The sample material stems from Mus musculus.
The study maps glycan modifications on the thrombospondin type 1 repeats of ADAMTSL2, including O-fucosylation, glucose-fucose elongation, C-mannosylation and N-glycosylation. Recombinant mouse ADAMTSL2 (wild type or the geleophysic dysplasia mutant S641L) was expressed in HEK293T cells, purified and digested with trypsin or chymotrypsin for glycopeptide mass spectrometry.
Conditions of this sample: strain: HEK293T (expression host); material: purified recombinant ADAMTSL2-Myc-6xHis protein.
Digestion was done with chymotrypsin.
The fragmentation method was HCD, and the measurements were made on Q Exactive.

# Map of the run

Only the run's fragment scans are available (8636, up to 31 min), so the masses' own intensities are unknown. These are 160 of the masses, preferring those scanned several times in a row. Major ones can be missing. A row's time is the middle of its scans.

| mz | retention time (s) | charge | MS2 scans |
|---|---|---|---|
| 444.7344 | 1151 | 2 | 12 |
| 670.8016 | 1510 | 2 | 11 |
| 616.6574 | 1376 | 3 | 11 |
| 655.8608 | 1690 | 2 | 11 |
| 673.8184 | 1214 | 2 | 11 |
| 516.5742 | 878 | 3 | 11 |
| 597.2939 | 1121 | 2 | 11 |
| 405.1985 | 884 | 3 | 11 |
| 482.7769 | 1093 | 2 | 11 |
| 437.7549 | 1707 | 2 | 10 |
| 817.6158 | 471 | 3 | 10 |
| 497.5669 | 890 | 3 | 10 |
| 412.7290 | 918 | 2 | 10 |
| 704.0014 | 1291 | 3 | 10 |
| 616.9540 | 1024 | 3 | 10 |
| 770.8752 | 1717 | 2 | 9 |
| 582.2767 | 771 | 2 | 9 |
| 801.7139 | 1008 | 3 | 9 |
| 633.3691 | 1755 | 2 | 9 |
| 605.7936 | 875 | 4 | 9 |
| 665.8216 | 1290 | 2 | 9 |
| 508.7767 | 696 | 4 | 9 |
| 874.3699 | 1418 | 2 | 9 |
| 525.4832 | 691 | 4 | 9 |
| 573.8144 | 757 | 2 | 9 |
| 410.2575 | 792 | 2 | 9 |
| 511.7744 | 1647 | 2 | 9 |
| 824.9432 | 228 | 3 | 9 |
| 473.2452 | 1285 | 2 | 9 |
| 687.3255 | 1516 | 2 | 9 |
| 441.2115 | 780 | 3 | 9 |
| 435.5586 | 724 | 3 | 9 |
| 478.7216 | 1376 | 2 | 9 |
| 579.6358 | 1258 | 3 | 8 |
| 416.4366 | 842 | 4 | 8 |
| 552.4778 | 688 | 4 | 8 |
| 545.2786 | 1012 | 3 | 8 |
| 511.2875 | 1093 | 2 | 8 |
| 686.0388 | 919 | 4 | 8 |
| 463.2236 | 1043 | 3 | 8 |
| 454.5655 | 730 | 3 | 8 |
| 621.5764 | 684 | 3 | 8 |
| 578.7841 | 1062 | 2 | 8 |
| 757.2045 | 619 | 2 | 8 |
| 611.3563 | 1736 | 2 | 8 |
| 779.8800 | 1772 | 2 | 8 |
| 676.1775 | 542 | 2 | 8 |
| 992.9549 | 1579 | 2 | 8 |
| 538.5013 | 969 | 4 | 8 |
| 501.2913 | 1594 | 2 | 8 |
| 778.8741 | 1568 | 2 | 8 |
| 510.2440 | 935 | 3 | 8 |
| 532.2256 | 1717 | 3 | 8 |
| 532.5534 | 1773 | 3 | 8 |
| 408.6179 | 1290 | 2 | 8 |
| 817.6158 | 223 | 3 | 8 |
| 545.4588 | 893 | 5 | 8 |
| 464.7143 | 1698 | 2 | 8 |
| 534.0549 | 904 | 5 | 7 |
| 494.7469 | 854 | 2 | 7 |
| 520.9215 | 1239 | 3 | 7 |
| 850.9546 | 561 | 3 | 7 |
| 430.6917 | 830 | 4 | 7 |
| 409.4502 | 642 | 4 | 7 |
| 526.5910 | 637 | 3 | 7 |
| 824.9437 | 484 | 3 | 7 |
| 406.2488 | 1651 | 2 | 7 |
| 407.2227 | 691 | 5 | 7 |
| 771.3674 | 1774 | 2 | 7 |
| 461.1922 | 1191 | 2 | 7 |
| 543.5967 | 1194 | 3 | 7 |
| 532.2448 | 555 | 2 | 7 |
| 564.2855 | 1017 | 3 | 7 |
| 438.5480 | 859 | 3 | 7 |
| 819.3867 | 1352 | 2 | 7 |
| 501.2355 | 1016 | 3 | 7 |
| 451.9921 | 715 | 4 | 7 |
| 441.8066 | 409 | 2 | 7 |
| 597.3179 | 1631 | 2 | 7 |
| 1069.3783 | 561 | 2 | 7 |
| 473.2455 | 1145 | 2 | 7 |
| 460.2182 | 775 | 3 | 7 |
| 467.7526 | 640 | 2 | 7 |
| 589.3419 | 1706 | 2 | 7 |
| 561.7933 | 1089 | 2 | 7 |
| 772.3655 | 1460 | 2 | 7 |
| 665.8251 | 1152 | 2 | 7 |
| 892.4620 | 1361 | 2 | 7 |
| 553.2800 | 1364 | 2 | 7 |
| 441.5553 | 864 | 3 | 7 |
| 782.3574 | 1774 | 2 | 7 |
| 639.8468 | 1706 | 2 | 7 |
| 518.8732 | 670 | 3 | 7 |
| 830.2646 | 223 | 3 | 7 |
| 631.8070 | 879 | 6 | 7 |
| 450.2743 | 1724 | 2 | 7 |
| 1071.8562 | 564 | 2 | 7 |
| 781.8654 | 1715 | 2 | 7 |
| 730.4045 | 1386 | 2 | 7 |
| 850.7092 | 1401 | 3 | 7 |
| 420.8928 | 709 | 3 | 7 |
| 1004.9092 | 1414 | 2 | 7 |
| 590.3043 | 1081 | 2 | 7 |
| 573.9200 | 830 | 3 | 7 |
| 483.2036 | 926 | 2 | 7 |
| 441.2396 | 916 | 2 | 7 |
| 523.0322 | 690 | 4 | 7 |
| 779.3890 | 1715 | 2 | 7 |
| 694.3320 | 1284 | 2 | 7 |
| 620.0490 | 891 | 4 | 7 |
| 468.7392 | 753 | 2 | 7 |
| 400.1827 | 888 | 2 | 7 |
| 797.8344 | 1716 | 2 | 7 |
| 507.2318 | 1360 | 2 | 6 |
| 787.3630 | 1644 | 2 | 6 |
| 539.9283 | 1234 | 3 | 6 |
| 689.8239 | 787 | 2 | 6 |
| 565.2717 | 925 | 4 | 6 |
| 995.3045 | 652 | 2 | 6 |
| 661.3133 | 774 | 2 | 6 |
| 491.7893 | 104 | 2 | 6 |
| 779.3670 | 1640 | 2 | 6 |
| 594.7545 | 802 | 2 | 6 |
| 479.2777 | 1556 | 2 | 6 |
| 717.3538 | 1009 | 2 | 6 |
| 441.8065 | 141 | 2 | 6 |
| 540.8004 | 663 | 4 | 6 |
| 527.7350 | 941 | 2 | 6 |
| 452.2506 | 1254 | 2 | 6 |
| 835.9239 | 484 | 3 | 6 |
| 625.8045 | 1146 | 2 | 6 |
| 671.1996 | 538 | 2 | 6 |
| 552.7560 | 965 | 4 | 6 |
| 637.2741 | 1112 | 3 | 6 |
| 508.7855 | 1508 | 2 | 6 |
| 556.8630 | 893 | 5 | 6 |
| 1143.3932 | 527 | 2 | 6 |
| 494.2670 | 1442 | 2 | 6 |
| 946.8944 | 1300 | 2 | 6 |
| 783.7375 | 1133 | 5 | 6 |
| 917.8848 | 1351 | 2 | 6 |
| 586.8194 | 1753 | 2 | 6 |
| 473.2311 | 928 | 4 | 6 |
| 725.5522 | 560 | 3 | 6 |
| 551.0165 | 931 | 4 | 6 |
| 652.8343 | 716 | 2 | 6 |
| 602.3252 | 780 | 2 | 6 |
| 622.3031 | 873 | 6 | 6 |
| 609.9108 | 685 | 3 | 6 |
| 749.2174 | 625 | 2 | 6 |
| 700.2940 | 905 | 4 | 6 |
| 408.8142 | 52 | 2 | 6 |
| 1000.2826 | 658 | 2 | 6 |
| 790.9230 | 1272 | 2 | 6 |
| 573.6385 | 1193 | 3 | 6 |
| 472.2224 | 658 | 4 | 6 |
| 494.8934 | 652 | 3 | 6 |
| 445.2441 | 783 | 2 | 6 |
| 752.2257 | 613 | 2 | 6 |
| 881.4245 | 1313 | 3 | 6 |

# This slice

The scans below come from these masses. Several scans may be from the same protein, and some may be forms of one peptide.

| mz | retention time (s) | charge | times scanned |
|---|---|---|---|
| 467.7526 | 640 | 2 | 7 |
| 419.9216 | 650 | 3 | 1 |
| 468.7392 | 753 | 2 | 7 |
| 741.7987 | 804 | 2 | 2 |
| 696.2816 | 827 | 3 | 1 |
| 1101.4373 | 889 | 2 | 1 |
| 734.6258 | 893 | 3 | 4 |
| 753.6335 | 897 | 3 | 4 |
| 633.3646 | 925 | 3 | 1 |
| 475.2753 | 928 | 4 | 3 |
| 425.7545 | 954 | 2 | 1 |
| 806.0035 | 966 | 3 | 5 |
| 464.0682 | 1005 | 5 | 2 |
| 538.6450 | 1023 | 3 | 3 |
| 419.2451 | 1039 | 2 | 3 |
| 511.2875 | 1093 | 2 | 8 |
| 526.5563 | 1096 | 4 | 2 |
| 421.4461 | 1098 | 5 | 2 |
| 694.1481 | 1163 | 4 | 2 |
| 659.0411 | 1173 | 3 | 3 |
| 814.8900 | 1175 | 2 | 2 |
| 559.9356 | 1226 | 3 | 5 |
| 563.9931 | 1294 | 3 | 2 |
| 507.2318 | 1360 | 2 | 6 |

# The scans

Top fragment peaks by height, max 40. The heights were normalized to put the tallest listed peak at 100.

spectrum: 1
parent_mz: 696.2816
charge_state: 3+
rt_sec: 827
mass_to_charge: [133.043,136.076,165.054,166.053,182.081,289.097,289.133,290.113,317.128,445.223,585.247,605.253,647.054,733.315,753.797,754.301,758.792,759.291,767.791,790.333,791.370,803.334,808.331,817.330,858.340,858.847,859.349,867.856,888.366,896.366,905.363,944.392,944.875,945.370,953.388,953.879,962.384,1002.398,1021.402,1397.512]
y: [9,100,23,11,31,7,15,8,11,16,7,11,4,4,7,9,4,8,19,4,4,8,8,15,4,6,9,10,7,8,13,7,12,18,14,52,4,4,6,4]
Match: KC[Carbamidomethyl]GVC[Carbamidomethyl]QGDGSSC[Carbamidomethyl]THVTGNY
Conf.: high
Also possible: none in contention
Source protein: ADAMTS-like protein 2 (Adamtsl2, Q7TSK7)
Marked peaks: [(133.043, "Imm-C(cam)"), (136.076, "Imm-Y"), (182.081, "y1"), (289.097, "int. C[Carbamidomethyl]Q"), (289.133, "b2"), (317.128, "int. C[Carbamidomethyl]GV"), (445.223, "b4"), (605.253, "b5"), (733.315, "b6"), (758.792, "b14-H2O²⁺"), (759.291, "b14-NH3²⁺"), (767.791, "b14²⁺"), (790.333, "b7"), (791.370, "y7"), (808.331, "b15-H2O²⁺"), (817.330, "b15²⁺"), (858.847, "b16-H2O²⁺"), (859.349, "b16-NH3²⁺"), (867.856, "b16²⁺"), (896.366, "b17²⁺"), (905.363, "b8"), (944.875, "b18-NH3²⁺"), (945.370, "b18-NH3²⁺ 13C"), (953.388, "b18²⁺"), (962.384, "b9"), (1021.402, "y9-NH3")]

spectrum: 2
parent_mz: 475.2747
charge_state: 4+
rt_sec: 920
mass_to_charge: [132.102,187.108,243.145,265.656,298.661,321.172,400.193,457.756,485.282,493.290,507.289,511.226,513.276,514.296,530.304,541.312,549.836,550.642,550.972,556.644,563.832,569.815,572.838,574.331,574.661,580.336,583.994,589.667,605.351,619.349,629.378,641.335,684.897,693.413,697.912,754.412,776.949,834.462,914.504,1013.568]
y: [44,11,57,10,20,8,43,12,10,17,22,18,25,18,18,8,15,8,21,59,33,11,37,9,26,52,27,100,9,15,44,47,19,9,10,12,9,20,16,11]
Match: GARDIQIVERKKSADVL
Conf.: high
Also possible: none in contention
Source protein: ADAMTS-like protein 2 (Adamtsl2, Q7TSK7)
Marked peaks: [(132.102, "y1"), (321.172, "b6²⁺"), (400.193, "b4"), (485.282, "a5"), (513.276, "b5"), (514.296, "y9-H2O²⁺"), (556.644, "b15³⁺"), (563.832, "y10-H2O²⁺"), (569.815, "b10²⁺"), (572.838, "y10²⁺"), (589.667, "b16³⁺"), (629.378, "y11²⁺"), (641.335, "b6"), (684.897, "y12-NH3²⁺"), (693.413, "y12²⁺"), (697.912, "b12²⁺"), (776.949, "b14²⁺"), (834.462, "b15²⁺")]

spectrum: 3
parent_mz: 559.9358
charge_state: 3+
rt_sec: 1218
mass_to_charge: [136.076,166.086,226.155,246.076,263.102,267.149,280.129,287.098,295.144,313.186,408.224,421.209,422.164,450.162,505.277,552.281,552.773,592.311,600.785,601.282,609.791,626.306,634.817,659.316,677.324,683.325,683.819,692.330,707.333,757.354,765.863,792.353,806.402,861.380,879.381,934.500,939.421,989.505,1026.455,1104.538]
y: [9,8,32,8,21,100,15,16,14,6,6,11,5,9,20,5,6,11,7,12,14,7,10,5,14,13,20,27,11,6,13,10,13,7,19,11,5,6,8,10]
Match: FFN[Deamidated]GNYKVDSPKNF
Conf.: high
Also possible: none in contention
Source protein: ADAMTS-like protein 2 (Adamtsl2, Q7TSK7)
Marked peaks: [(136.076, "Imm-Y"), (166.086, "y1"), (226.155, "int. PK"), (263.102, "y2-NH3"), (267.149, "a2"), (280.129, "y2"), (287.098, "int. N[Deamidated]GN"), (295.144, "b2"), (313.186, "int. SPK"), (408.224, "y3"), (450.162, "b4-NH3"), (505.277, "y4"), (592.311, "y5"), (626.306, "y11-NH3²⁺"), (634.817, "y11²⁺"), (683.325, "y12-H2O²⁺"), (683.819, "y12-NH3²⁺"), (692.330, "y12²⁺"), (707.333, "y6"), (757.354, "y13-NH3²⁺"), (765.863, "y13²⁺"), (806.402, "y7"), (934.500, "y8")]

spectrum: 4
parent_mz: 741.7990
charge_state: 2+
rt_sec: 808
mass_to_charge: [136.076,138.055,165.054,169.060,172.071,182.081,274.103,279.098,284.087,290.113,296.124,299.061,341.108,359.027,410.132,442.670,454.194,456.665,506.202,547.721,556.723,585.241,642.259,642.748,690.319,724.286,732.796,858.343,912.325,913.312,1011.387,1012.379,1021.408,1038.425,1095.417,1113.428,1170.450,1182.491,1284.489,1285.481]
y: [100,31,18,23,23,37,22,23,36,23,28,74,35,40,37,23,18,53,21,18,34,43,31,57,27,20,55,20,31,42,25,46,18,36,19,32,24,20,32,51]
Match: QGDGSSC[Carbamidomethyl]THVTGNY
Conf.: fairly high
Also possible: none in contention
Source protein: ADAMTS-like protein 2 (Adamtsl2, Q7TSK7)
Marked peaks: [(136.076, "Imm-Y"), (169.060, "b2-NH3"), (172.071, "int. GN"), (182.081, "y1"), (279.098, "y2-NH3"), (284.087, "b3-NH3"), (296.124, "y2"), (341.108, "b4-NH3"), (454.194, "y4"), (456.665, "b9-H2O²⁺"), (506.202, "b10-H2O²⁺"), (556.723, "b11-H2O²⁺"), (585.241, "b12-H2O²⁺"), (642.259, "b13-H2O²⁺"), (642.748, "b13-NH3²⁺"), (690.319, "y6"), (732.796, "prec-H2O²⁺"), (912.325, "b9-H2O"), (913.312, "b9-NH3"), (1011.387, "b10-H2O"), (1012.379, "b10-NH3"), (1021.408, "y9-NH3"), (1038.425, "y9"), (1113.428, "b11-NH3"), (1170.450, "b12-NH3"), (1182.491, "y11"), (1284.489, "b13-NH3")]

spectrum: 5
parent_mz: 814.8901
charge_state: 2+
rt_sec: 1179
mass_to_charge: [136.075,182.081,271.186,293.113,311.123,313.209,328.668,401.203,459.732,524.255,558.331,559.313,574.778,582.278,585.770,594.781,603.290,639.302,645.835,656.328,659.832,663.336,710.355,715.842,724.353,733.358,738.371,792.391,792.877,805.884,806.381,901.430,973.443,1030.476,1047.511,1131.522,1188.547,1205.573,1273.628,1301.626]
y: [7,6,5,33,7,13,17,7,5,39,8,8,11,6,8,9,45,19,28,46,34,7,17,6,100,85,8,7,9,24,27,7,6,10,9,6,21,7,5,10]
Match: RRPMDVYETGIEY
Conf.: high
Also possible: none in contention
Source protein: ADAMTS-like protein 2 (Adamtsl2, Q7TSK7)
Marked peaks: [(136.075, "Imm-Y"), (182.081, "y1"), (293.113, "y2-H2O"), (311.123, "y2"), (313.209, "b2"), (401.203, "int. ETGI"), (459.732, "b7²⁺"), (524.255, "b8²⁺"), (574.778, "b9²⁺"), (582.278, "y5"), (594.781, "b10-NH3²⁺"), (603.290, "b10²⁺"), (639.302, "b5-NH3"), (656.328, "b5"), (659.832, "b11²⁺"), (715.842, "b12-NH3²⁺"), (724.353, "b12²⁺"), (738.371, "b6-NH3"), (805.884, "prec-H2O²⁺"), (806.381, "prec-NH3²⁺"), (901.430, "b7-NH3"), (973.443, "y8"), (1030.476, "b8-NH3"), (1047.511, "b8"), (1131.522, "b9-NH3"), (1188.547, "b10-NH3"), (1205.573, "b10"), (1301.626, "b11-NH3")]

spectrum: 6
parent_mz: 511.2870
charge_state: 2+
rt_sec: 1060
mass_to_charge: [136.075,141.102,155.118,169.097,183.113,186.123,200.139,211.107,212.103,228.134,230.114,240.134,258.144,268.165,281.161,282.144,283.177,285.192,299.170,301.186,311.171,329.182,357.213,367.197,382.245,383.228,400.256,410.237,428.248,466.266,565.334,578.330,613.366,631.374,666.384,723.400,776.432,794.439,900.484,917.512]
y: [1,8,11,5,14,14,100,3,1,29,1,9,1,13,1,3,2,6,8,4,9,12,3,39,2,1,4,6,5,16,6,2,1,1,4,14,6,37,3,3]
Match: NIAGTVVK[Carbamidomethyl]Y
Conf.: medium
Also possible: none in contention
Source protein: ADAMTS-like protein 2 (Adamtsl2, Q7TSK7), if the peptide is right
Marked peaks: [(136.075, "Imm-Y"), (200.139, "a2"), (211.107, "b2-NH3"), (212.103, "int. AGT-H2O"), (228.134, "b2"), (230.114, "int. AGT"), (240.134, "int. GTV-H2O"), (258.144, "int. GTV"), (281.161, "b3-H2O"), (282.144, "b3-NH3"), (285.192, "int. VK[Carbamidomethyl]"), (299.170, "b3"), (329.182, "int. AGTV"), (357.213, "int. GTVV"), (367.197, "y2"), (466.266, "y3"), (565.334, "y4"), (666.384, "y5"), (723.400, "y6"), (776.432, "y7-H2O"), (794.439, "y7")]

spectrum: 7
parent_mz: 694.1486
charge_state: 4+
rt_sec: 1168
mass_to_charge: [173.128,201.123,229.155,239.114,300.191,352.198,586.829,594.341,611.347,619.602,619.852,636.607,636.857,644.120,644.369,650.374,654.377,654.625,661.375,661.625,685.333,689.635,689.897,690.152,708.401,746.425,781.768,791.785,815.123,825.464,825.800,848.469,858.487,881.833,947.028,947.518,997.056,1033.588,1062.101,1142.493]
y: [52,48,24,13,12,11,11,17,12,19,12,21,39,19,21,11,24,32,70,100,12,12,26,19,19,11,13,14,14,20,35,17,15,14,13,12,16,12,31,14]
Match: SLVTH[Carbamidomethyl]IPAGARDIQIVERKKSADVL
Conf.: very low
Also possible: none in contention
Source protein: ADAMTS-like protein 2 (Adamtsl2, Q7TSK7), if the peptide is right
Marked peaks: [(173.128, "a2"), (201.123, "b2"), (300.191, "b3"), (644.120, "y23⁴⁺"), (644.369, "y23⁴⁺ 13C"), (708.401, "b6"), (791.785, "y21³⁺"), (825.464, "y22³⁺"), (825.800, "y22³⁺ 13C"), (848.469, "b23³⁺"), (858.487, "y23³⁺"), (1033.588, "y19²⁺")]

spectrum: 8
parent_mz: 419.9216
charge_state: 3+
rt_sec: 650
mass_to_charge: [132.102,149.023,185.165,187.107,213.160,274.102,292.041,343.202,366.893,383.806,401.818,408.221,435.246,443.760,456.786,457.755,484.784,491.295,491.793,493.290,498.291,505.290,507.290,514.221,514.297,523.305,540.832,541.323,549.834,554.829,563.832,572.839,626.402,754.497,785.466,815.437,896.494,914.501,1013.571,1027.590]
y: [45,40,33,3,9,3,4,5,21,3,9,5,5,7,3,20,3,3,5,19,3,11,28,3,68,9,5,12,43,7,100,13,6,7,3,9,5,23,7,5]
Relative to scan 2, the neutral mass is about 640.33 Da lighter. Shared peaks include that scan's y1 and y10²⁺. Shifted by that mass, divided by the ion's charge: that scan's b14²⁺ to 456.786 (b8²⁺ here), b15²⁺ to 514.297 (b9²⁺ here).
Match: IVERKKSADVL
Conf.: high
Also possible: none in contention
Source protein: ADAMTS-like protein 2 (Adamtsl2, Q7TSK7)
Marked peaks: [(132.102, "y1"), (185.165, "a2"), (213.160, "b2"), (274.102, "int. SAD"), (456.786, "b8²⁺"), (505.290, "b9-H2O²⁺"), (514.297, "b9²⁺"), (523.305, "y9²⁺"), (554.829, "b10-H2O²⁺"), (563.832, "b10²⁺"), (572.839, "y10²⁺"), (626.402, "b5"), (754.497, "b6"), (1027.590, "b9")]

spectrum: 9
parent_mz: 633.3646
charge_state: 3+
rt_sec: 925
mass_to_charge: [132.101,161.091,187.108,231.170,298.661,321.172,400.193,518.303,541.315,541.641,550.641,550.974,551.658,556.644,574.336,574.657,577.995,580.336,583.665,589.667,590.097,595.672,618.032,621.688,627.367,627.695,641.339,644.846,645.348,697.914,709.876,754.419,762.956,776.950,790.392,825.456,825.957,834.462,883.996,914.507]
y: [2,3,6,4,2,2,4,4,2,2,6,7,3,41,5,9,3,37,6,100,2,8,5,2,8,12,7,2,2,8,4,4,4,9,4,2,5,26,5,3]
The same neutral mass as scan 2, in a different charge state and at about the same time. Shared peaks include that scan's b4, b6, b6²⁺, b12²⁺, b14²⁺, b15²⁺ and y1.
Match: GARDIQIVERKKSADVL
Conf.: fairly high
Also possible: none in contention
Source protein: ADAMTS-like protein 2 (Adamtsl2, Q7TSK7)
Marked peaks: [(132.101, "y1"), (231.170, "y2"), (321.172, "b6²⁺"), (400.193, "b4"), (627.367, "prec-H2O³⁺"), (627.695, "prec-NH3³⁺"), (641.339, "b6"), (697.914, "b12²⁺"), (754.419, "b7"), (776.950, "b14²⁺"), (825.456, "b15-H2O²⁺"), (834.462, "b15²⁺"), (883.996, "b16²⁺")]

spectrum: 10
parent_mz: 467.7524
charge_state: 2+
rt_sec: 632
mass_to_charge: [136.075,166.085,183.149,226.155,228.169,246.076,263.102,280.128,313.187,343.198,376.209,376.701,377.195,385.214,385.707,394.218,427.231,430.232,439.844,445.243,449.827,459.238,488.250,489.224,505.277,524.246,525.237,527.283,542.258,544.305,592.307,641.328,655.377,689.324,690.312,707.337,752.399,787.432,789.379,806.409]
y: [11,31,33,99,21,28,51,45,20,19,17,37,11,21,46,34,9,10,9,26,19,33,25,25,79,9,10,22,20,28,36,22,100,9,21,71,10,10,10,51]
Compared with scan 3, this peptide measures about 743.30 Da lighter. The peaks in common include that scan's y1, y2, y4, y5, y6 and y7.
Match: KVDSPKNF
Conf.: high
Also possible: none in contention
Source protein: ADAMTS-like protein 2 (Adamtsl2, Q7TSK7)
Marked peaks: [(166.085, "y1"), (226.155, "int. PK"), (228.169, "b2"), (263.102, "y2-NH3"), (280.128, "y2"), (313.187, "int. SPK"), (343.198, "b3"), (376.209, "b7-H2O²⁺"), (376.701, "b7-NH3²⁺"), (385.214, "b7²⁺"), (427.231, "int. SPKN"), (430.232, "b4"), (459.238, "prec-NH3²⁺"), (488.250, "y4-NH3"), (505.277, "y4"), (527.283, "b5"), (592.307, "y5"), (655.377, "b6"), (689.324, "y6-H2O"), (690.312, "y6-NH3"), (707.337, "y6"), (752.399, "b7-NH3"), (789.379, "y7-NH3"), (806.409, "y7")]

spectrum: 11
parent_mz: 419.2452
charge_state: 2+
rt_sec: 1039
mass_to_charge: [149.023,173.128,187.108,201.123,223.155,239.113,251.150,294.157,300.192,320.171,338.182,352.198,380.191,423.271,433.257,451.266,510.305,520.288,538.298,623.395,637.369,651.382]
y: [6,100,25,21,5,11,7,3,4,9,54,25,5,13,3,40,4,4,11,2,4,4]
Match: SLVTHIPA
Conf.: high
Also possible: none in contention
Source protein: ADAMTS-like protein 2 (Adamtsl2, Q7TSK7)
Marked peaks: [(173.128, "a2"), (187.108, "y2"), (201.123, "b2"), (223.155, "int. HI-CO"), (239.113, "int. TH"), (251.150, "int. HI"), (300.192, "b3"), (320.171, "int. VTH-H2O"), (338.182, "int. VTH"), (352.198, "int. THI"), (451.266, "int. LVTH"), (510.305, "a5"), (520.288, "b5-H2O"), (538.298, "b5"), (637.369, "y6"), (651.382, "b6")]

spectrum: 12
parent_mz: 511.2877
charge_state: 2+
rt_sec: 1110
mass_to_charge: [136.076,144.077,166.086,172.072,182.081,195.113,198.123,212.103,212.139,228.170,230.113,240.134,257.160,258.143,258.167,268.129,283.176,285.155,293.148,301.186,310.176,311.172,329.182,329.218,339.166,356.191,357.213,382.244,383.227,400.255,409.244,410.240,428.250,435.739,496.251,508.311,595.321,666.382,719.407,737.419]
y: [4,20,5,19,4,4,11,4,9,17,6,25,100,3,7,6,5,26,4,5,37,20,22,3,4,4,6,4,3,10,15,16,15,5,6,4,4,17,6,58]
Match: [Carbamidomethyl]-NIAGTVVKY
Conf.: medium
Also possible: none in contention
Source protein: ADAMTS-like protein 2 (Adamtsl2, Q7TSK7), if the peptide is right
Marked peaks: [(136.076, "Imm-Y"), (144.077, "a1"), (172.072, "b1"), (182.081, "y1"), (212.103, "int. AGT-H2O"), (228.170, "int. VK"), (230.113, "int. AGT"), (240.134, "int. GTV-H2O"), (257.160, "a2"), (258.143, "int. GTV"), (268.129, "b2-NH3"), (285.155, "b2"), (293.148, "y2-NH3"), (310.176, "y2"), (329.182, "int. AGTV"), (339.166, "b3-NH3"), (356.191, "b3"), (357.213, "int. GTVV"), (409.244, "y3"), (496.251, "b5-H2O"), (508.311, "y4"), (595.321, "b6-H2O"), (666.382, "y6"), (719.407, "y7-H2O"), (737.419, "y7")]

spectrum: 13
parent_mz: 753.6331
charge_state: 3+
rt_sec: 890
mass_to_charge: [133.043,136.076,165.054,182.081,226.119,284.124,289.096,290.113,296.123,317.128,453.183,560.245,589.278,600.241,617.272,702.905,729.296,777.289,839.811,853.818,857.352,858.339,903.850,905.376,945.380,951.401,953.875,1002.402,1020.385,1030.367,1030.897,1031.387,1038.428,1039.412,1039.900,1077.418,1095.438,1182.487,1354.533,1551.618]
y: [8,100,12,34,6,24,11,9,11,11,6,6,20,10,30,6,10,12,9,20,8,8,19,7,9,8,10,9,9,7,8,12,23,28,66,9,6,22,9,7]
Match: unknown

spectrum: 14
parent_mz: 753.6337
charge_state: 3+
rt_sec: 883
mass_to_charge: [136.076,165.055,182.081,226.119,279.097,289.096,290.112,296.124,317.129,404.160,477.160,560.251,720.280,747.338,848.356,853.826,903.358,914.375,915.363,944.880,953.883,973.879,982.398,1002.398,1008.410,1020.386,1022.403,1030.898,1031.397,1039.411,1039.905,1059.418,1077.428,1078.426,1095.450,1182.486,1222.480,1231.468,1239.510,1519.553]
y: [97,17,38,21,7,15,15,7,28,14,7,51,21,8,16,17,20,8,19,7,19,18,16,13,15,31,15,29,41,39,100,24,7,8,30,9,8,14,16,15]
Compared with scan 1, this peptide measures about 172.06 Da heavier. Recurring here: that scan's y1. Moved by the same mass, divided by the ion's charge: scan 1's b8 to 1077.428 (b10 here), b14²⁺ to 853.826 (b15²⁺ here), b15²⁺ to 903.358 (b16²⁺ here), b16²⁺ to 953.883 (b17²⁺ here), b17²⁺ to 982.398 (b18²⁺ here).
Match: DKC[Carbamidomethyl]GVC[Carbamidomethyl]QGDGSSC[Carbamidomethyl]TH[Carbamidomethyl]VTGNY
Conf.: fairly high
Also possible: none in contention
Source protein: ADAMTS-like protein 2 (Adamtsl2, Q7TSK7)
Marked peaks: [(136.076, "Imm-Y"), (182.081, "y1"), (226.119, "b2-H2O"), (279.097, "y2-NH3"), (289.096, "int. C[Carbamidomethyl]Q"), (296.124, "y2"), (317.129, "int. C[Carbamidomethyl]GV"), (404.160, "b3"), (477.160, "int. C[Carbamidomethyl]GVC[Carbamidomethyl]"), (560.251, "b5"), (720.280, "b6"), (747.338, "y6"), (848.356, "b7"), (853.826, "b15²⁺"), (903.358, "b16²⁺"), (944.880, "b17-H2O²⁺"), (953.883, "b17²⁺"), (973.879, "b18-NH3²⁺"), (982.398, "b18²⁺"), (1008.410, "y8"), (1020.386, "b9"), (1030.898, "b19-NH3²⁺"), (1031.397, "b19-NH3²⁺ 13C"), (1039.411, "b19²⁺"), (1059.418, "b10-H2O"), (1077.428, "b10"), (1078.426, "y9-NH3"), (1095.450, "y9"), (1182.486, "y10"), (1222.480, "y11-NH3"), (1239.510, "y11")]

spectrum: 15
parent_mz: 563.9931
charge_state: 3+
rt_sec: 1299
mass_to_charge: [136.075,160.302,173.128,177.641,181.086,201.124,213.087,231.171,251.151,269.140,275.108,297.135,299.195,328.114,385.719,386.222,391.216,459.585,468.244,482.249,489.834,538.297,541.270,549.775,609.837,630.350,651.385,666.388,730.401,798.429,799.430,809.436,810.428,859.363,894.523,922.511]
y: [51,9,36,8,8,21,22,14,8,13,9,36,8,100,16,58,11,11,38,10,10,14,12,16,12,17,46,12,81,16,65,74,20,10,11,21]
Relative to scan 11, the neutral mass is about 852.48 Da heavier. The peaks in common include scan 11's b2, b5 and b6.
Match: SLVTHIPAGARDIQIV
Conf.: fairly high
Also possible: none in contention
Source protein: ADAMTS-like protein 2 (Adamtsl2, Q7TSK7)
Marked peaks: [(173.128, "a2"), (201.124, "b2"), (231.171, "y2"), (538.297, "b5"), (609.837, "b12²⁺"), (651.385, "b6"), (666.388, "b13²⁺"), (730.401, "b14²⁺")]

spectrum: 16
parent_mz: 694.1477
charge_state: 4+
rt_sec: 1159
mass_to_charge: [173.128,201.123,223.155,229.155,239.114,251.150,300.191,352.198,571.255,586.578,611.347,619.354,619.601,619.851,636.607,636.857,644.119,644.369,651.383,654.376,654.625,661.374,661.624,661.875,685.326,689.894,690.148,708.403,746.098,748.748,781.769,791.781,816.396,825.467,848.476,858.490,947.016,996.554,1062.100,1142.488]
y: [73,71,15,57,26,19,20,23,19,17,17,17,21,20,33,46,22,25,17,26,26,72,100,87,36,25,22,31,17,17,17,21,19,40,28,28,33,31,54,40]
Match: SLVTHIPAGARDIQIVERKK[Carbamidomethyl]SADVL
Conf.: very low
Also possible: SLVTHIPAGARDIQIVERK[Carbamidomethyl]KSADVL (very low); SLVTHIPAGARDIQIVERKKSAD[Carbamidomethyl]VL (very low)
The site of the modification is ambiguous.
Source protein: ADAMTS-like protein 2 (Adamtsl2, Q7TSK7), if the peptide is right
Marked peaks under the best match: [(173.128, "a2"), (201.123, "b2"), (300.191, "b3"), (352.198, "int. THI"), (619.354, "y22⁴⁺"), (619.601, "y22⁴⁺ 13C"), (619.851, "y22⁴⁺ 13C2"), (644.119, "y23⁴⁺"), (644.369, "y23⁴⁺ 13C"), (651.383, "b6"), (689.894, "prec-NH3⁴⁺"), (690.148, "prec-NH3⁴⁺ 13C"), (708.403, "y19³⁺"), (746.098, "y20³⁺"), (791.781, "y21³⁺"), (825.467, "y22³⁺"), (848.476, "b23³⁺"), (858.490, "y23³⁺"), (1062.100, "y19²⁺")]

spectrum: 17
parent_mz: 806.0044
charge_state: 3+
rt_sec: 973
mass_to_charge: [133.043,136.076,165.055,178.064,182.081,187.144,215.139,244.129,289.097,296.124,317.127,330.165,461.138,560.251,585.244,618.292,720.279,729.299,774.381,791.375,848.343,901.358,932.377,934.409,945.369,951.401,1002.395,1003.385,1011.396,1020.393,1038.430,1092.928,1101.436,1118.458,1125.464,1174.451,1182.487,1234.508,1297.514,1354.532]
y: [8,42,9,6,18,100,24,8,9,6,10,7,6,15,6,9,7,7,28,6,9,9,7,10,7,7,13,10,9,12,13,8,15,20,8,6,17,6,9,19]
Compared with scan 14, the neutral mass is about 157.11 Da heavier. Shared peaks include that scan's y1 and y2. Moved by the same mass, divided by the ion's charge: scan 14's b15²⁺ to 932.377 (b17²⁺ here).
Match: TLDKC[Carbamidomethyl]GVC[Carbamidomethyl]QGDGSSC[Carbamidomethyl]THVTGNY
Conf.: high
Also possible: none in contention
Source protein: ADAMTS-like protein 2 (Adamtsl2, Q7TSK7)
Marked peaks: [(133.043, "Imm-C(cam)"), (136.076, "Imm-Y"), (182.081, "y1"), (187.144, "a2"), (215.139, "b2"), (244.129, "int. DK"), (289.097, "int. C[Carbamidomethyl]Q"), (296.124, "y2"), (317.127, "int. C[Carbamidomethyl]GV"), (330.165, "b3"), (560.251, "b10²⁺"), (618.292, "b5"), (774.381, "b7"), (791.375, "y7"), (932.377, "b17²⁺"), (934.409, "b8"), (951.401, "y8"), (1038.430, "y9"), (1092.928, "y20-NH3²⁺"), (1101.436, "y20²⁺"), (1125.464, "y10"), (1182.487, "y11"), (1234.508, "b11"), (1297.514, "y12"), (1354.532, "y13")]

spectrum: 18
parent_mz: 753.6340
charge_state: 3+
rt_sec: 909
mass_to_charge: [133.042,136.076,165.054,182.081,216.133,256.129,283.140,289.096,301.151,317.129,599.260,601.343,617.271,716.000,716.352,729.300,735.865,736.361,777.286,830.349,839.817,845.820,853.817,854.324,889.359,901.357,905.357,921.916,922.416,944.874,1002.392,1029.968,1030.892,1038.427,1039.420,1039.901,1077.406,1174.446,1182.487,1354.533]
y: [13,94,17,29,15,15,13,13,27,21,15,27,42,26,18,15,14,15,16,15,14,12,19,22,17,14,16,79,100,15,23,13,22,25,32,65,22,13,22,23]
Match: [Carbamidomethyl]-DKC[Carbamidomethyl]GVC[Carbamidomethyl]QGDGSSC[Carbamidomethyl]THVTGNY
Conf.: very low
Also possible: none in contention
Source protein: ADAMTS-like protein 2 (Adamtsl2, Q7TSK7), if the peptide is right
Marked peaks: [(133.042, "Imm-C(cam)"), (136.076, "Imm-Y"), (182.081, "y1"), (283.140, "b2-H2O"), (289.096, "int. C[Carbamidomethyl]Q"), (301.151, "b2"), (317.129, "int. C[Carbamidomethyl]GV"), (599.260, "b5-H2O"), (617.271, "b5"), (853.817, "b15²⁺"), (854.324, "b15²⁺ 13C"), (905.357, "b7"), (944.874, "b17-H2O²⁺"), (1030.892, "b19-NH3²⁺"), (1038.427, "y9"), (1039.420, "b19²⁺"), (1077.406, "b9"), (1182.487, "y11"), (1354.533, "y13")]

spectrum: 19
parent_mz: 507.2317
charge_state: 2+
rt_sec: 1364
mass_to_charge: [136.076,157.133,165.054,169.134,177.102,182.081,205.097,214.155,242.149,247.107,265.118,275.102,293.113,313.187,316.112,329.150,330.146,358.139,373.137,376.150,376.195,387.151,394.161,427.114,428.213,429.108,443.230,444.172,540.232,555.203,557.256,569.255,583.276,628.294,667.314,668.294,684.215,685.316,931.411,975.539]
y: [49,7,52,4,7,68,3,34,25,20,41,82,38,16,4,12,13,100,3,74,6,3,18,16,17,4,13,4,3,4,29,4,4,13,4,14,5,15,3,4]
Match: [Carbamidomethyl]-ALADEAGFY
Conf.: medium
Also possible: none in contention
Source protein: ADAMTS-like protein 2 (Adamtsl2, Q7TSK7), if the peptide is right
Marked peaks: [(136.076, "Imm-Y"), (182.081, "y1"), (214.155, "a2"), (242.149, "b2"), (313.187, "b3"), (316.112, "int. ADE"), (329.150, "y2"), (373.137, "int. DEAG"), (387.151, "int. ADEA"), (428.213, "b4"), (557.256, "b5"), (628.294, "b6"), (685.316, "b7")]

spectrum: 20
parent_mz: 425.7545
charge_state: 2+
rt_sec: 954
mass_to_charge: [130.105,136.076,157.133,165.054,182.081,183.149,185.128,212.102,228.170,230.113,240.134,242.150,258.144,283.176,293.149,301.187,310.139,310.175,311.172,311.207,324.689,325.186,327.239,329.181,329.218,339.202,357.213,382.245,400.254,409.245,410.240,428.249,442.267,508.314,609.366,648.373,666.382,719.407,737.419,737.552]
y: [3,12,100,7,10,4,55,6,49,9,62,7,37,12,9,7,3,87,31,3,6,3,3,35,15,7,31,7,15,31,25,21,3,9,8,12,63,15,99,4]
Match: IAGTVVKY
Conf.: high
Also possible: none in contention
Source protein: ADAMTS-like protein 2 (Adamtsl2, Q7TSK7)
Marked peaks: [(136.076, "Imm-Y"), (157.133, "a2"), (182.081, "y1"), (185.128, "b2"), (212.102, "int. AGT-H2O"), (228.170, "int. VK"), (230.113, "int. AGT"), (240.134, "int. GTV-H2O"), (242.150, "b3"), (258.144, "int. GTV"), (293.149, "y2-NH3"), (310.175, "y2"), (324.689, "y6-H2O²⁺"), (325.186, "b4-H2O"), (327.239, "int. VVK"), (329.181, "int. AGTV"), (357.213, "int. GTVV"), (409.245, "y3"), (442.267, "b5"), (508.314, "y4"), (609.366, "y5"), (648.373, "y6-H2O"), (666.382, "y6"), (719.407, "y7-H2O"), (737.419, "y7")]

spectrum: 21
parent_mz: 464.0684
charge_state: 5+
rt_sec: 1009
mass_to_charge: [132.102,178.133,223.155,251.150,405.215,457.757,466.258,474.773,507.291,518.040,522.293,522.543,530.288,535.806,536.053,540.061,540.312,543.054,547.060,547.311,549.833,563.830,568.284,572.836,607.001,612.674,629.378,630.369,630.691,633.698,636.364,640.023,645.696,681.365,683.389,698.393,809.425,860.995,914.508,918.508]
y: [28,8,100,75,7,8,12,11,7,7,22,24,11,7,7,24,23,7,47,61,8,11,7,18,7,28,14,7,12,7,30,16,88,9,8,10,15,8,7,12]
Relative to scan 2, the neutral mass is about 418.24 Da heavier. The peaks in common include that scan's y1, y10²⁺ and y11²⁺. Moved by the same mass, divided by the ion's charge: that scan's b6²⁺ to 530.288 (b10²⁺ here).
Match: HIPAGARDIQIVERKKSADVL
Conf.: fairly high
Also possible: none in contention
Source protein: ADAMTS-like protein 2 (Adamtsl2, Q7TSK7)
Marked peaks: [(132.102, "y1"), (223.155, "a2"), (251.150, "b2"), (466.258, "b9²⁺"), (530.288, "b10²⁺"), (563.830, "y10-H2O²⁺"), (568.284, "int. PAGARD"), (572.836, "y10²⁺"), (629.378, "y11²⁺"), (636.364, "b12²⁺")]

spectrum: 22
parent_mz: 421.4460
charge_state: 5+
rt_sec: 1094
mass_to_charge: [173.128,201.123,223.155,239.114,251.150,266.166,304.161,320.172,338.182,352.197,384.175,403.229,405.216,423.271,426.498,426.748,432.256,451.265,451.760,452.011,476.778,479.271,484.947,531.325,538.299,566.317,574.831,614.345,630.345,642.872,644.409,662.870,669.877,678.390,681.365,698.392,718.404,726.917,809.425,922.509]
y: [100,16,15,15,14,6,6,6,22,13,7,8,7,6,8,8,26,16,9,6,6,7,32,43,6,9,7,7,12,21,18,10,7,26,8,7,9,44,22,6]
Relative to scan 15, the neutral mass is about 413.24 Da heavier. Recurring here: scan 15's b2 and b5. Moved by the same mass: scan 15's y2 to 644.409 (y5 here).
Match: SLVTHIPAGARDIQIVERK
Conf.: fairly high
Also possible: none in contention
Source protein: ADAMTS-like protein 2 (Adamtsl2, Q7TSK7)
Marked peaks: [(173.128, "a2"), (201.123, "b2"), (223.155, "int. HI-CO"), (239.114, "int. TH"), (251.150, "int. HI"), (266.166, "y4²⁺"), (320.172, "int. VTH-H2O"), (338.182, "int. VTH"), (352.197, "int. THI"), (432.256, "y3"), (451.265, "int. LVTH"), (484.947, "y13³⁺"), (531.325, "y4"), (538.299, "b5"), (642.872, "y11²⁺"), (644.409, "y5"), (669.877, "y12-NH3²⁺"), (678.390, "y12²⁺"), (718.404, "y13-NH3²⁺"), (726.917, "y13²⁺")]

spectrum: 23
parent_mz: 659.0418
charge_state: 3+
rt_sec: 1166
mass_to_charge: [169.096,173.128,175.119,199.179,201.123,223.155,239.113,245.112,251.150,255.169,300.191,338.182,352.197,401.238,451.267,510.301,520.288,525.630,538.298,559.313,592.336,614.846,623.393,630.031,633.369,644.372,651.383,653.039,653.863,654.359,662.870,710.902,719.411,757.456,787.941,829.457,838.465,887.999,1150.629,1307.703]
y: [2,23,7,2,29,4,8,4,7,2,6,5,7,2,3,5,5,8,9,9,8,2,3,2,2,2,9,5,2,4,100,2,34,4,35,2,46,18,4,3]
Against scan 22, the neutral mass is about 128.09 Da lighter. Recurring here: scan 22's b2 and b5. Moved by the same mass, divided by the ion's charge: that scan's y13²⁺ to 662.870 (y12²⁺ here).
Match: SLVTHIPAGARDIQIVER
Conf.: fairly high
Also possible: none in contention
Source protein: ADAMTS-like protein 2 (Adamtsl2, Q7TSK7)
Marked peaks: [(169.096, "int. PA"), (173.128, "a2"), (175.119, "y1"), (201.123, "b2"), (223.155, "int. HI-CO"), (239.113, "int. TH"), (251.150, "int. HI"), (300.191, "b3"), (338.182, "int. VTH"), (352.197, "int. THI"), (401.238, "b4"), (451.267, "int. LVTH"), (510.301, "a5"), (520.288, "b5-H2O"), (538.298, "b5"), (559.313, "y15³⁺"), (592.336, "y16³⁺"), (630.031, "y17³⁺"), (633.369, "b6-H2O"), (644.372, "y5"), (651.383, "b6"), (653.039, "prec-H2O³⁺"), (653.863, "y12-H2O²⁺"), (654.359, "y12-NH3²⁺"), (662.870, "y12²⁺"), (710.902, "y13-NH3²⁺"), (719.411, "y13²⁺"), (757.456, "y6"), (787.941, "y14²⁺"), (829.457, "y15-H2O²⁺"), (838.465, "y15²⁺"), (887.999, "y16²⁺"), (1307.703, "y12-NH3")]

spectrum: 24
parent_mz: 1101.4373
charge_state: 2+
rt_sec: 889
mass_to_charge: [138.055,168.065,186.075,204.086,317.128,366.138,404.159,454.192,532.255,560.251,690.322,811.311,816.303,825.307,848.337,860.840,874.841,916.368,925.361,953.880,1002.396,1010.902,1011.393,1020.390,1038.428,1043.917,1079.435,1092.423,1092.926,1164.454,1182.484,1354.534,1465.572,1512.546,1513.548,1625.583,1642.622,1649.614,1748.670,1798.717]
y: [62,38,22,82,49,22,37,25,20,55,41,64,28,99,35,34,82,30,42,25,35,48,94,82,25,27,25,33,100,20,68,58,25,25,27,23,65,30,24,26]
Relative to scan 14, the neutral mass is about 57.02 Da lighter. The peaks in common include that scan's b3, b5, b7 and b9. Shifted by that mass, divided by the ion's charge: scan 14's b15²⁺ to 825.307, b16²⁺ to 874.841, b17²⁺ to 925.361, b18²⁺ to 953.880, b19²⁺ to 1010.902.
Match: DKC[Carbamidomethyl]GVC[Carbamidomethyl]QGDGSSC[Carbamidomethyl]THVTGNY
Conf.: high
Also possible: none in contention
Source protein: ADAMTS-like protein 2 (Adamtsl2, Q7TSK7)
Marked peaks: [(317.128, "int. C[Carbamidomethyl]GV"), (404.159, "b3"), (454.192, "y4"), (532.255, "a5"), (560.251, "b5"), (690.322, "y6"), (816.303, "b15-H2O²⁺"), (825.307, "b15²⁺"), (848.337, "b7"), (874.841, "b16²⁺"), (916.368, "b17-H2O²⁺"), (925.361, "b17²⁺"), (953.880, "b18²⁺"), (1010.902, "b19²⁺"), (1020.390, "b9"), (1038.428, "y9"), (1043.917, "y19²⁺"), (1092.423, "prec-H2O²⁺"), (1092.926, "prec-NH3²⁺"), (1164.454, "b11"), (1182.484, "y11"), (1354.534, "y13"), (1465.572, "y14-NH3"), (1512.546, "b14"), (1513.548, "b14 13C"), (1625.583, "y15-NH3"), (1642.622, "y15"), (1649.614, "b15"), (1748.670, "b16"), (1798.717, "y17")]

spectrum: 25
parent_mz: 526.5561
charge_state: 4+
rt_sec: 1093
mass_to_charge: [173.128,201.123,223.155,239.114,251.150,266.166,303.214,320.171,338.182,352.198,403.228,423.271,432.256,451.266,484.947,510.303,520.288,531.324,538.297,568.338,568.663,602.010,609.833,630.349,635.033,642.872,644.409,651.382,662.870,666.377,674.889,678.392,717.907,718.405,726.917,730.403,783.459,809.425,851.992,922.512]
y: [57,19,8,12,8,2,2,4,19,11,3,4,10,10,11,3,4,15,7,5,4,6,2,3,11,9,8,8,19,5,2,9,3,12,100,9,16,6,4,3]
Same neutral mass as scan 22, in a different charge state and at about the same time. The peaks in common include scan 22's y3, y4, y4²⁺, y5, y11²⁺, y12²⁺, y13²⁺ and y13³⁺.
Match: SLVTHIPAGARDIQIVERK
Conf.: high
Also possible: none in contention
Source protein: ADAMTS-like protein 2 (Adamtsl2, Q7TSK7)
Marked peaks: [(173.128, "a2"), (201.123, "b2"), (223.155, "int. HI-CO"), (239.114, "int. TH"), (251.150, "int. HI"), (266.166, "y4²⁺"), (303.214, "y2"), (320.171, "int. VTH-H2O"), (338.182, "int. VTH"), (352.198, "int. THI"), (432.256, "y3"), (451.266, "int. LVTH"), (484.947, "y13³⁺"), (510.303, "a5"), (520.288, "b5-H2O"), (531.324, "y4"), (538.297, "b5"), (602.010, "y16³⁺"), (609.833, "b12²⁺"), (635.033, "y17³⁺"), (642.872, "y11²⁺"), (644.409, "y5"), (651.382, "b6"), (666.377, "b13²⁺"), (678.392, "y12²⁺"), (717.907, "y13-H2O²⁺"), (718.405, "y13-NH3²⁺"), (726.917, "y13²⁺"), (730.403, "b14²⁺"), (783.459, "y14²⁺"), (851.992, "y15²⁺")]

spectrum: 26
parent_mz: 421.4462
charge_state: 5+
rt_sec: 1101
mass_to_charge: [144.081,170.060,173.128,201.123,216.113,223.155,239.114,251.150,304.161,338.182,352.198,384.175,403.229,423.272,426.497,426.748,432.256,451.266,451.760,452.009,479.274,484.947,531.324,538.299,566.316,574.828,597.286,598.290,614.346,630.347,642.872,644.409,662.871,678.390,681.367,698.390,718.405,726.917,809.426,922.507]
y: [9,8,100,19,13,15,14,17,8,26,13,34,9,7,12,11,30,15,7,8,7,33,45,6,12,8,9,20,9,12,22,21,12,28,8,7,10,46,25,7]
Same neutral mass as scan 25, at another charge and at about the same time. Shared peaks include that scan's b5, y3, y4, y5, y11²⁺, y12²⁺, y13²⁺ and y13³⁺.
Match: SLVTHIPAGARDIQIVERK
Conf.: fairly high
Also possible: none in contention
Source protein: ADAMTS-like protein 2 (Adamtsl2, Q7TSK7)
Marked peaks: [(173.128, "a2"), (201.123, "b2"), (223.155, "int. HI-CO"), (239.114, "int. TH"), (251.150, "int. HI"), (338.182, "int. VTH"), (352.198, "int. THI"), (432.256, "y3"), (451.266, "int. LVTH"), (484.947, "y13³⁺"), (531.324, "y4"), (538.299, "b5"), (642.872, "y11²⁺"), (644.409, "y5"), (678.390, "y12²⁺"), (718.405, "y13-NH3²⁺"), (726.917, "y13²⁺")]

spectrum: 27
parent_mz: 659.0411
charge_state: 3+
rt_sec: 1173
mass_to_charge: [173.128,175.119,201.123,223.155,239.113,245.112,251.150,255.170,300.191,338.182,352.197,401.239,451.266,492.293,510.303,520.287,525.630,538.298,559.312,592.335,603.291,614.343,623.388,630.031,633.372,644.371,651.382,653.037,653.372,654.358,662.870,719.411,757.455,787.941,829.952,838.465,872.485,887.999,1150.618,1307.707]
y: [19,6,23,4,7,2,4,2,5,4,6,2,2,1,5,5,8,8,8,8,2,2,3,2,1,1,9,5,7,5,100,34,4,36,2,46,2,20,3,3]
Same precursor as scan 23 and at about the same time. The peaks in common include scan 23's y12²⁺, y13²⁺, y14²⁺, y15²⁺, y15³⁺, y16²⁺, y16³⁺ and y17³⁺.
Match: SLVTHIPAGARDIQIVER
Conf.: high
Also possible: none in contention
Source protein: ADAMTS-like protein 2 (Adamtsl2, Q7TSK7)
Marked peaks: [(173.128, "a2"), (175.119, "y1"), (201.123, "b2"), (223.155, "int. HI-CO"), (239.113, "int. TH"), (251.150, "int. HI"), (300.191, "b3"), (338.182, "int. VTH"), (352.197, "int. THI"), (401.239, "b4"), (451.266, "int. LVTH"), (510.303, "a5"), (520.287, "b5-H2O"), (538.298, "b5"), (559.312, "y15³⁺"), (592.335, "y16³⁺"), (614.343, "y11²⁺"), (623.388, "a6"), (630.031, "y17³⁺"), (633.372, "b6-H2O"), (644.371, "y5"), (651.382, "b6"), (653.037, "prec-H2O³⁺"), (653.372, "prec-H2O³⁺ 13C"), (654.358, "y12-NH3²⁺"), (662.870, "y12²⁺"), (719.411, "y13²⁺"), (757.455, "y6"), (787.941, "y14²⁺"), (829.952, "y15-NH3²⁺"), (838.465, "y15²⁺"), (872.485, "y7"), (887.999, "y16²⁺"), (1307.707, "y12-NH3")]

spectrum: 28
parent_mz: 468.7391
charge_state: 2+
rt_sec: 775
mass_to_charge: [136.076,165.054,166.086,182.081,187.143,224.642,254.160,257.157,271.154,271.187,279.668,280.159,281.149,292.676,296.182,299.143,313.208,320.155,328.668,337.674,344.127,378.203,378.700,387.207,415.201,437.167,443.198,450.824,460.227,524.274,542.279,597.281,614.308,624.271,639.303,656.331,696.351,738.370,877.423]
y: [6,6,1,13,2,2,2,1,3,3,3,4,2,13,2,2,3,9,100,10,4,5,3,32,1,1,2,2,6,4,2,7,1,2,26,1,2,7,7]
Relative to scan 5, this peptide measures about 692.30 Da lighter. The peaks in common include scan 5's b2, b5 and y1. Shifted by that mass, divided by the ion's charge: scan 5's b12²⁺ to 378.203 (b6²⁺ here), y8 to 281.149 (y2 here).
Match: RRPMDVY
Conf.: high
Also possible: none in contention
Source protein: ADAMTS-like protein 2 (Adamtsl2, Q7TSK7)
Marked peaks: [(136.076, "Imm-Y"), (182.081, "y1"), (254.160, "int. RP"), (271.154, "b4²⁺"), (281.149, "y2"), (296.182, "b2-NH3"), (313.208, "b2"), (320.155, "b5-NH3²⁺"), (328.668, "b5²⁺"), (344.127, "int. PMD"), (378.203, "b6²⁺"), (443.198, "int. PMDV"), (460.227, "prec-NH3²⁺"), (524.274, "b4-NH3"), (624.271, "y5"), (639.303, "b5-NH3"), (656.331, "b5"), (738.370, "b6-NH3")]

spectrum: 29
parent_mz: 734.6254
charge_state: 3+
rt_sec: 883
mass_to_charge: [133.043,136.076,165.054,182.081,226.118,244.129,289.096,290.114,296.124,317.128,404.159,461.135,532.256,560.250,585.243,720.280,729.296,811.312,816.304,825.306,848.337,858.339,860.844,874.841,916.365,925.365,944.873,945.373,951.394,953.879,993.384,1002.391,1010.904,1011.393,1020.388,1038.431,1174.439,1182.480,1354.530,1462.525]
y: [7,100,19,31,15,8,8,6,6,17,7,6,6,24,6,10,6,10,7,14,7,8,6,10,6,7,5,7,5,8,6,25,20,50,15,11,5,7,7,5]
Same neutral mass as scan 24, in a different charge state and at about the same time. Shared peaks include scan 24's b15²⁺, b16²⁺, b17²⁺, b18²⁺, b19²⁺, y9, y11 and y13.
Match: DKC[Carbamidomethyl]GVC[Carbamidomethyl]QGDGSSC[Carbamidomethyl]THVTGNY
Conf.: high
Also possible: none in contention
Source protein: ADAMTS-like protein 2 (Adamtsl2, Q7TSK7)
Marked peaks: [(133.043, "Imm-C(cam)"), (136.076, "Imm-Y"), (182.081, "y1"), (226.118, "b2-H2O"), (244.129, "b2"), (289.096, "int. C[Carbamidomethyl]Q"), (296.124, "y2"), (317.128, "int. C[Carbamidomethyl]GV"), (404.159, "b3"), (532.256, "a5"), (560.250, "b5"), (720.280, "b6"), (816.304, "b15-H2O²⁺"), (825.306, "b15²⁺"), (848.337, "b7"), (874.841, "b16²⁺"), (916.365, "b17-H2O²⁺"), (925.365, "b17²⁺"), (944.873, "b18-H2O²⁺"), (945.373, "b18-H2O²⁺ 13C"), (951.394, "y8"), (953.879, "b18²⁺"), (1010.904, "b19²⁺"), (1020.388, "b9"), (1038.431, "y9"), (1182.480, "y11"), (1354.530, "y13")]

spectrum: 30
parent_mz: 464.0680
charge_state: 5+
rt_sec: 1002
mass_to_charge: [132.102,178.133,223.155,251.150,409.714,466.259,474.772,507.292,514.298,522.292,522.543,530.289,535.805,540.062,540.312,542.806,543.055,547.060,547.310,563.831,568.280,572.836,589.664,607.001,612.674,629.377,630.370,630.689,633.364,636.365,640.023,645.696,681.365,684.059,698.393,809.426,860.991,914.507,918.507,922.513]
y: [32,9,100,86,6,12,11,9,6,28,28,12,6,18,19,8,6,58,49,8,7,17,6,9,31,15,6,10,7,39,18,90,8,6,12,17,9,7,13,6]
Same precursor as scan 21 and at about the same time. Recurring here: that scan's b2, b9²⁺, b10²⁺, b12²⁺, y1, y10²⁺ and y11²⁺.
Match: HIPAGARDIQIVERKKSADVL
Conf.: fairly high
Also possible: none in contention
Source protein: ADAMTS-like protein 2 (Adamtsl2, Q7TSK7)
Marked peaks: [(132.102, "y1"), (223.155, "a2"), (251.150, "b2"), (409.714, "b8²⁺"), (466.259, "b9²⁺"), (514.298, "y9-H2O²⁺"), (530.289, "b10²⁺"), (563.831, "y10-H2O²⁺"), (568.280, "int. PAGARD"), (572.836, "y10²⁺"), (629.377, "y11²⁺"), (633.364, "y17³⁺"), (636.365, "b12²⁺")]

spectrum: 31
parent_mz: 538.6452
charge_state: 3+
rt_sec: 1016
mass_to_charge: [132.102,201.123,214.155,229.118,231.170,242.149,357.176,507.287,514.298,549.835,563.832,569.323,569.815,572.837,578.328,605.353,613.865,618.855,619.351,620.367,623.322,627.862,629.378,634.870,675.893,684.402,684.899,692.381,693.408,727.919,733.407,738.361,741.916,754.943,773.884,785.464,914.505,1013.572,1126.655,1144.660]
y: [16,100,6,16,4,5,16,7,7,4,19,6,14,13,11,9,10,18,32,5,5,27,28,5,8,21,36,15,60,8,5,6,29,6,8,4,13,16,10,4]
Relative to scan 2, the neutral mass is about 284.16 Da lighter. The peaks in common include that scan's y1, y10²⁺, y11²⁺ and y12²⁺. Shifted by that mass, divided by the ion's charge: scan 2's b5 to 229.118 (b2 here), b6 to 357.176 (b3 here), b14²⁺ to 634.870 (b11²⁺ here), b15²⁺ to 692.381 (b12²⁺ here).
Match: DIQIVERKKSADVL
Conf.: high
Also possible: none in contention
Source protein: ADAMTS-like protein 2 (Adamtsl2, Q7TSK7)
Marked peaks: [(132.102, "y1"), (201.123, "a2"), (214.155, "int. IQ-CO"), (229.118, "b2"), (231.170, "y2"), (242.149, "int. IQ"), (357.176, "b3"), (514.298, "y9-H2O²⁺"), (563.832, "y10-H2O²⁺"), (569.323, "b5"), (572.837, "y10²⁺"), (620.367, "y11-H2O²⁺"), (629.378, "y11²⁺"), (634.870, "b11²⁺"), (684.402, "y12-H2O²⁺"), (684.899, "y12-NH3²⁺"), (692.381, "b12²⁺"), (693.408, "y12²⁺"), (733.407, "b13-NH3²⁺"), (741.916, "b13²⁺"), (1126.655, "y10-H2O"), (1144.660, "y10")]

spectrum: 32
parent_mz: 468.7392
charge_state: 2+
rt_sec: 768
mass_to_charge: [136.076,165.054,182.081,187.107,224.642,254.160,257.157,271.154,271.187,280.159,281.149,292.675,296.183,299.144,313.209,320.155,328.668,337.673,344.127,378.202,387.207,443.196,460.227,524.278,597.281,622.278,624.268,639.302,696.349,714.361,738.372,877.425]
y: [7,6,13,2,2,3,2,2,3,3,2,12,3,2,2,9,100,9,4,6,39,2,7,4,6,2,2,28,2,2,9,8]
The same precursor as scan 28 and at about the same time. Shared peaks include that scan's b2, b4²⁺, b5²⁺, b6²⁺, y1, y2 and y5.
Match: RRPMDVY
Conf.: high
Also possible: none in contention
Source protein: ADAMTS-like protein 2 (Adamtsl2, Q7TSK7)
Marked peaks: [(136.076, "Imm-Y"), (182.081, "y1"), (254.160, "int. RP"), (271.154, "b4²⁺"), (281.149, "y2"), (296.183, "b2-NH3"), (313.209, "b2"), (320.155, "b5-NH3²⁺"), (328.668, "b5²⁺"), (344.127, "int. PMD"), (378.202, "b6²⁺"), (443.196, "int. PMDV"), (460.227, "prec-NH3²⁺"), (524.278, "b4-NH3"), (624.268, "y5"), (639.302, "b5-NH3"), (738.372, "b6-NH3")]

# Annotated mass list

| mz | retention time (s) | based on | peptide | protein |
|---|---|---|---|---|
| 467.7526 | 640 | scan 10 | KVDSPKNF | Adamtsl2 |
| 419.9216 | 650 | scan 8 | IVERKKSADVL | Adamtsl2 |
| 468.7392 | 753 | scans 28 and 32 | RRPMDVY | Adamtsl2 |
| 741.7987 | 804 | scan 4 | QGDGSSC[Carbamidomethyl]THVTGNY | Adamtsl2 |
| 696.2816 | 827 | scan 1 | KC[Carbamidomethyl]GVC[Carbamidomethyl]QGDGSSC[Carbamidomethyl]THVTGNY | Adamtsl2 |
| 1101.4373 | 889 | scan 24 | DKC[Carbamidomethyl]GVC[Carbamidomethyl]QGDGSSC[Carbamidomethyl]THVTGNY | Adamtsl2 |
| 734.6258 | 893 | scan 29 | DKC[Carbamidomethyl]GVC[Carbamidomethyl]QGDGSSC[Carbamidomethyl]THVTGNY | Adamtsl2 |
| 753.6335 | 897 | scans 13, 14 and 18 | DKC[Carbamidomethyl]GVC[Carbamidomethyl]QGDGSSC[Carbamidomethyl]TH[Carbamidomethyl]VTGNY | Adamtsl2 |
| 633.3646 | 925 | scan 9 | GARDIQIVERKKSADVL | Adamtsl2 |
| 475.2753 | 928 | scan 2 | GARDIQIVERKKSADVL | Adamtsl2 |
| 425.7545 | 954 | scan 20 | IAGTVVKY | Adamtsl2 |
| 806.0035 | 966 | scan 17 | TLDKC[Carbamidomethyl]GVC[Carbamidomethyl]QGDGSSC[Carbamidomethyl]THVTGNY | Adamtsl2 |
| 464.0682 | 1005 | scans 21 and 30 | HIPAGARDIQIVERKKSADVL | Adamtsl2 |
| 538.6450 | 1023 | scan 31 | DIQIVERKKSADVL | Adamtsl2 |
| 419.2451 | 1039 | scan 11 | SLVTHIPA | Adamtsl2 |
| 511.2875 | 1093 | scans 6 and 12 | [Carbamidomethyl]-NIAGTVVKY (uncertain) | Adamtsl2, if the peptide is right |
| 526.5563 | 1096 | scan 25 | SLVTHIPAGARDIQIVERK | Adamtsl2 |
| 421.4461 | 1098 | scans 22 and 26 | SLVTHIPAGARDIQIVERK | Adamtsl2 |
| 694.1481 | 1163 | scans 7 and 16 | SLVTH[Carbamidomethyl]IPAGARDIQIVERKKSADVL (only a guess) | Adamtsl2, if the peptide is right |
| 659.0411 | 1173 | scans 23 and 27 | SLVTHIPAGARDIQIVER | Adamtsl2 |
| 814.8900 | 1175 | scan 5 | RRPMDVYETGIEY | Adamtsl2 |
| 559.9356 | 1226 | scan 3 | FFN[Deamidated]GNYKVDSPKNF | Adamtsl2 |
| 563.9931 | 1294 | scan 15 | SLVTHIPAGARDIQIV | Adamtsl2 |
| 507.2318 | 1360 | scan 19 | [Carbamidomethyl]-ALADEAGFY (uncertain) | Adamtsl2, if the peptide is right |

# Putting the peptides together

- Scans 1, 2, 3, 4, 5, 8, 9, 10, 11, 14, 15, 17, 20, 21, 22, 23, 24, 25, 26, 27, 28, 29, 30, 31 and 32: 17 peptides of ADAMTS-like protein 2 (Adamtsl2, Q7TSK7). These scans cover residues 199-220, 230-254, 264-277 and 279-299 of its 957 residues. Scans 6, 7, 12, 16, 18 and 19 may belong here too.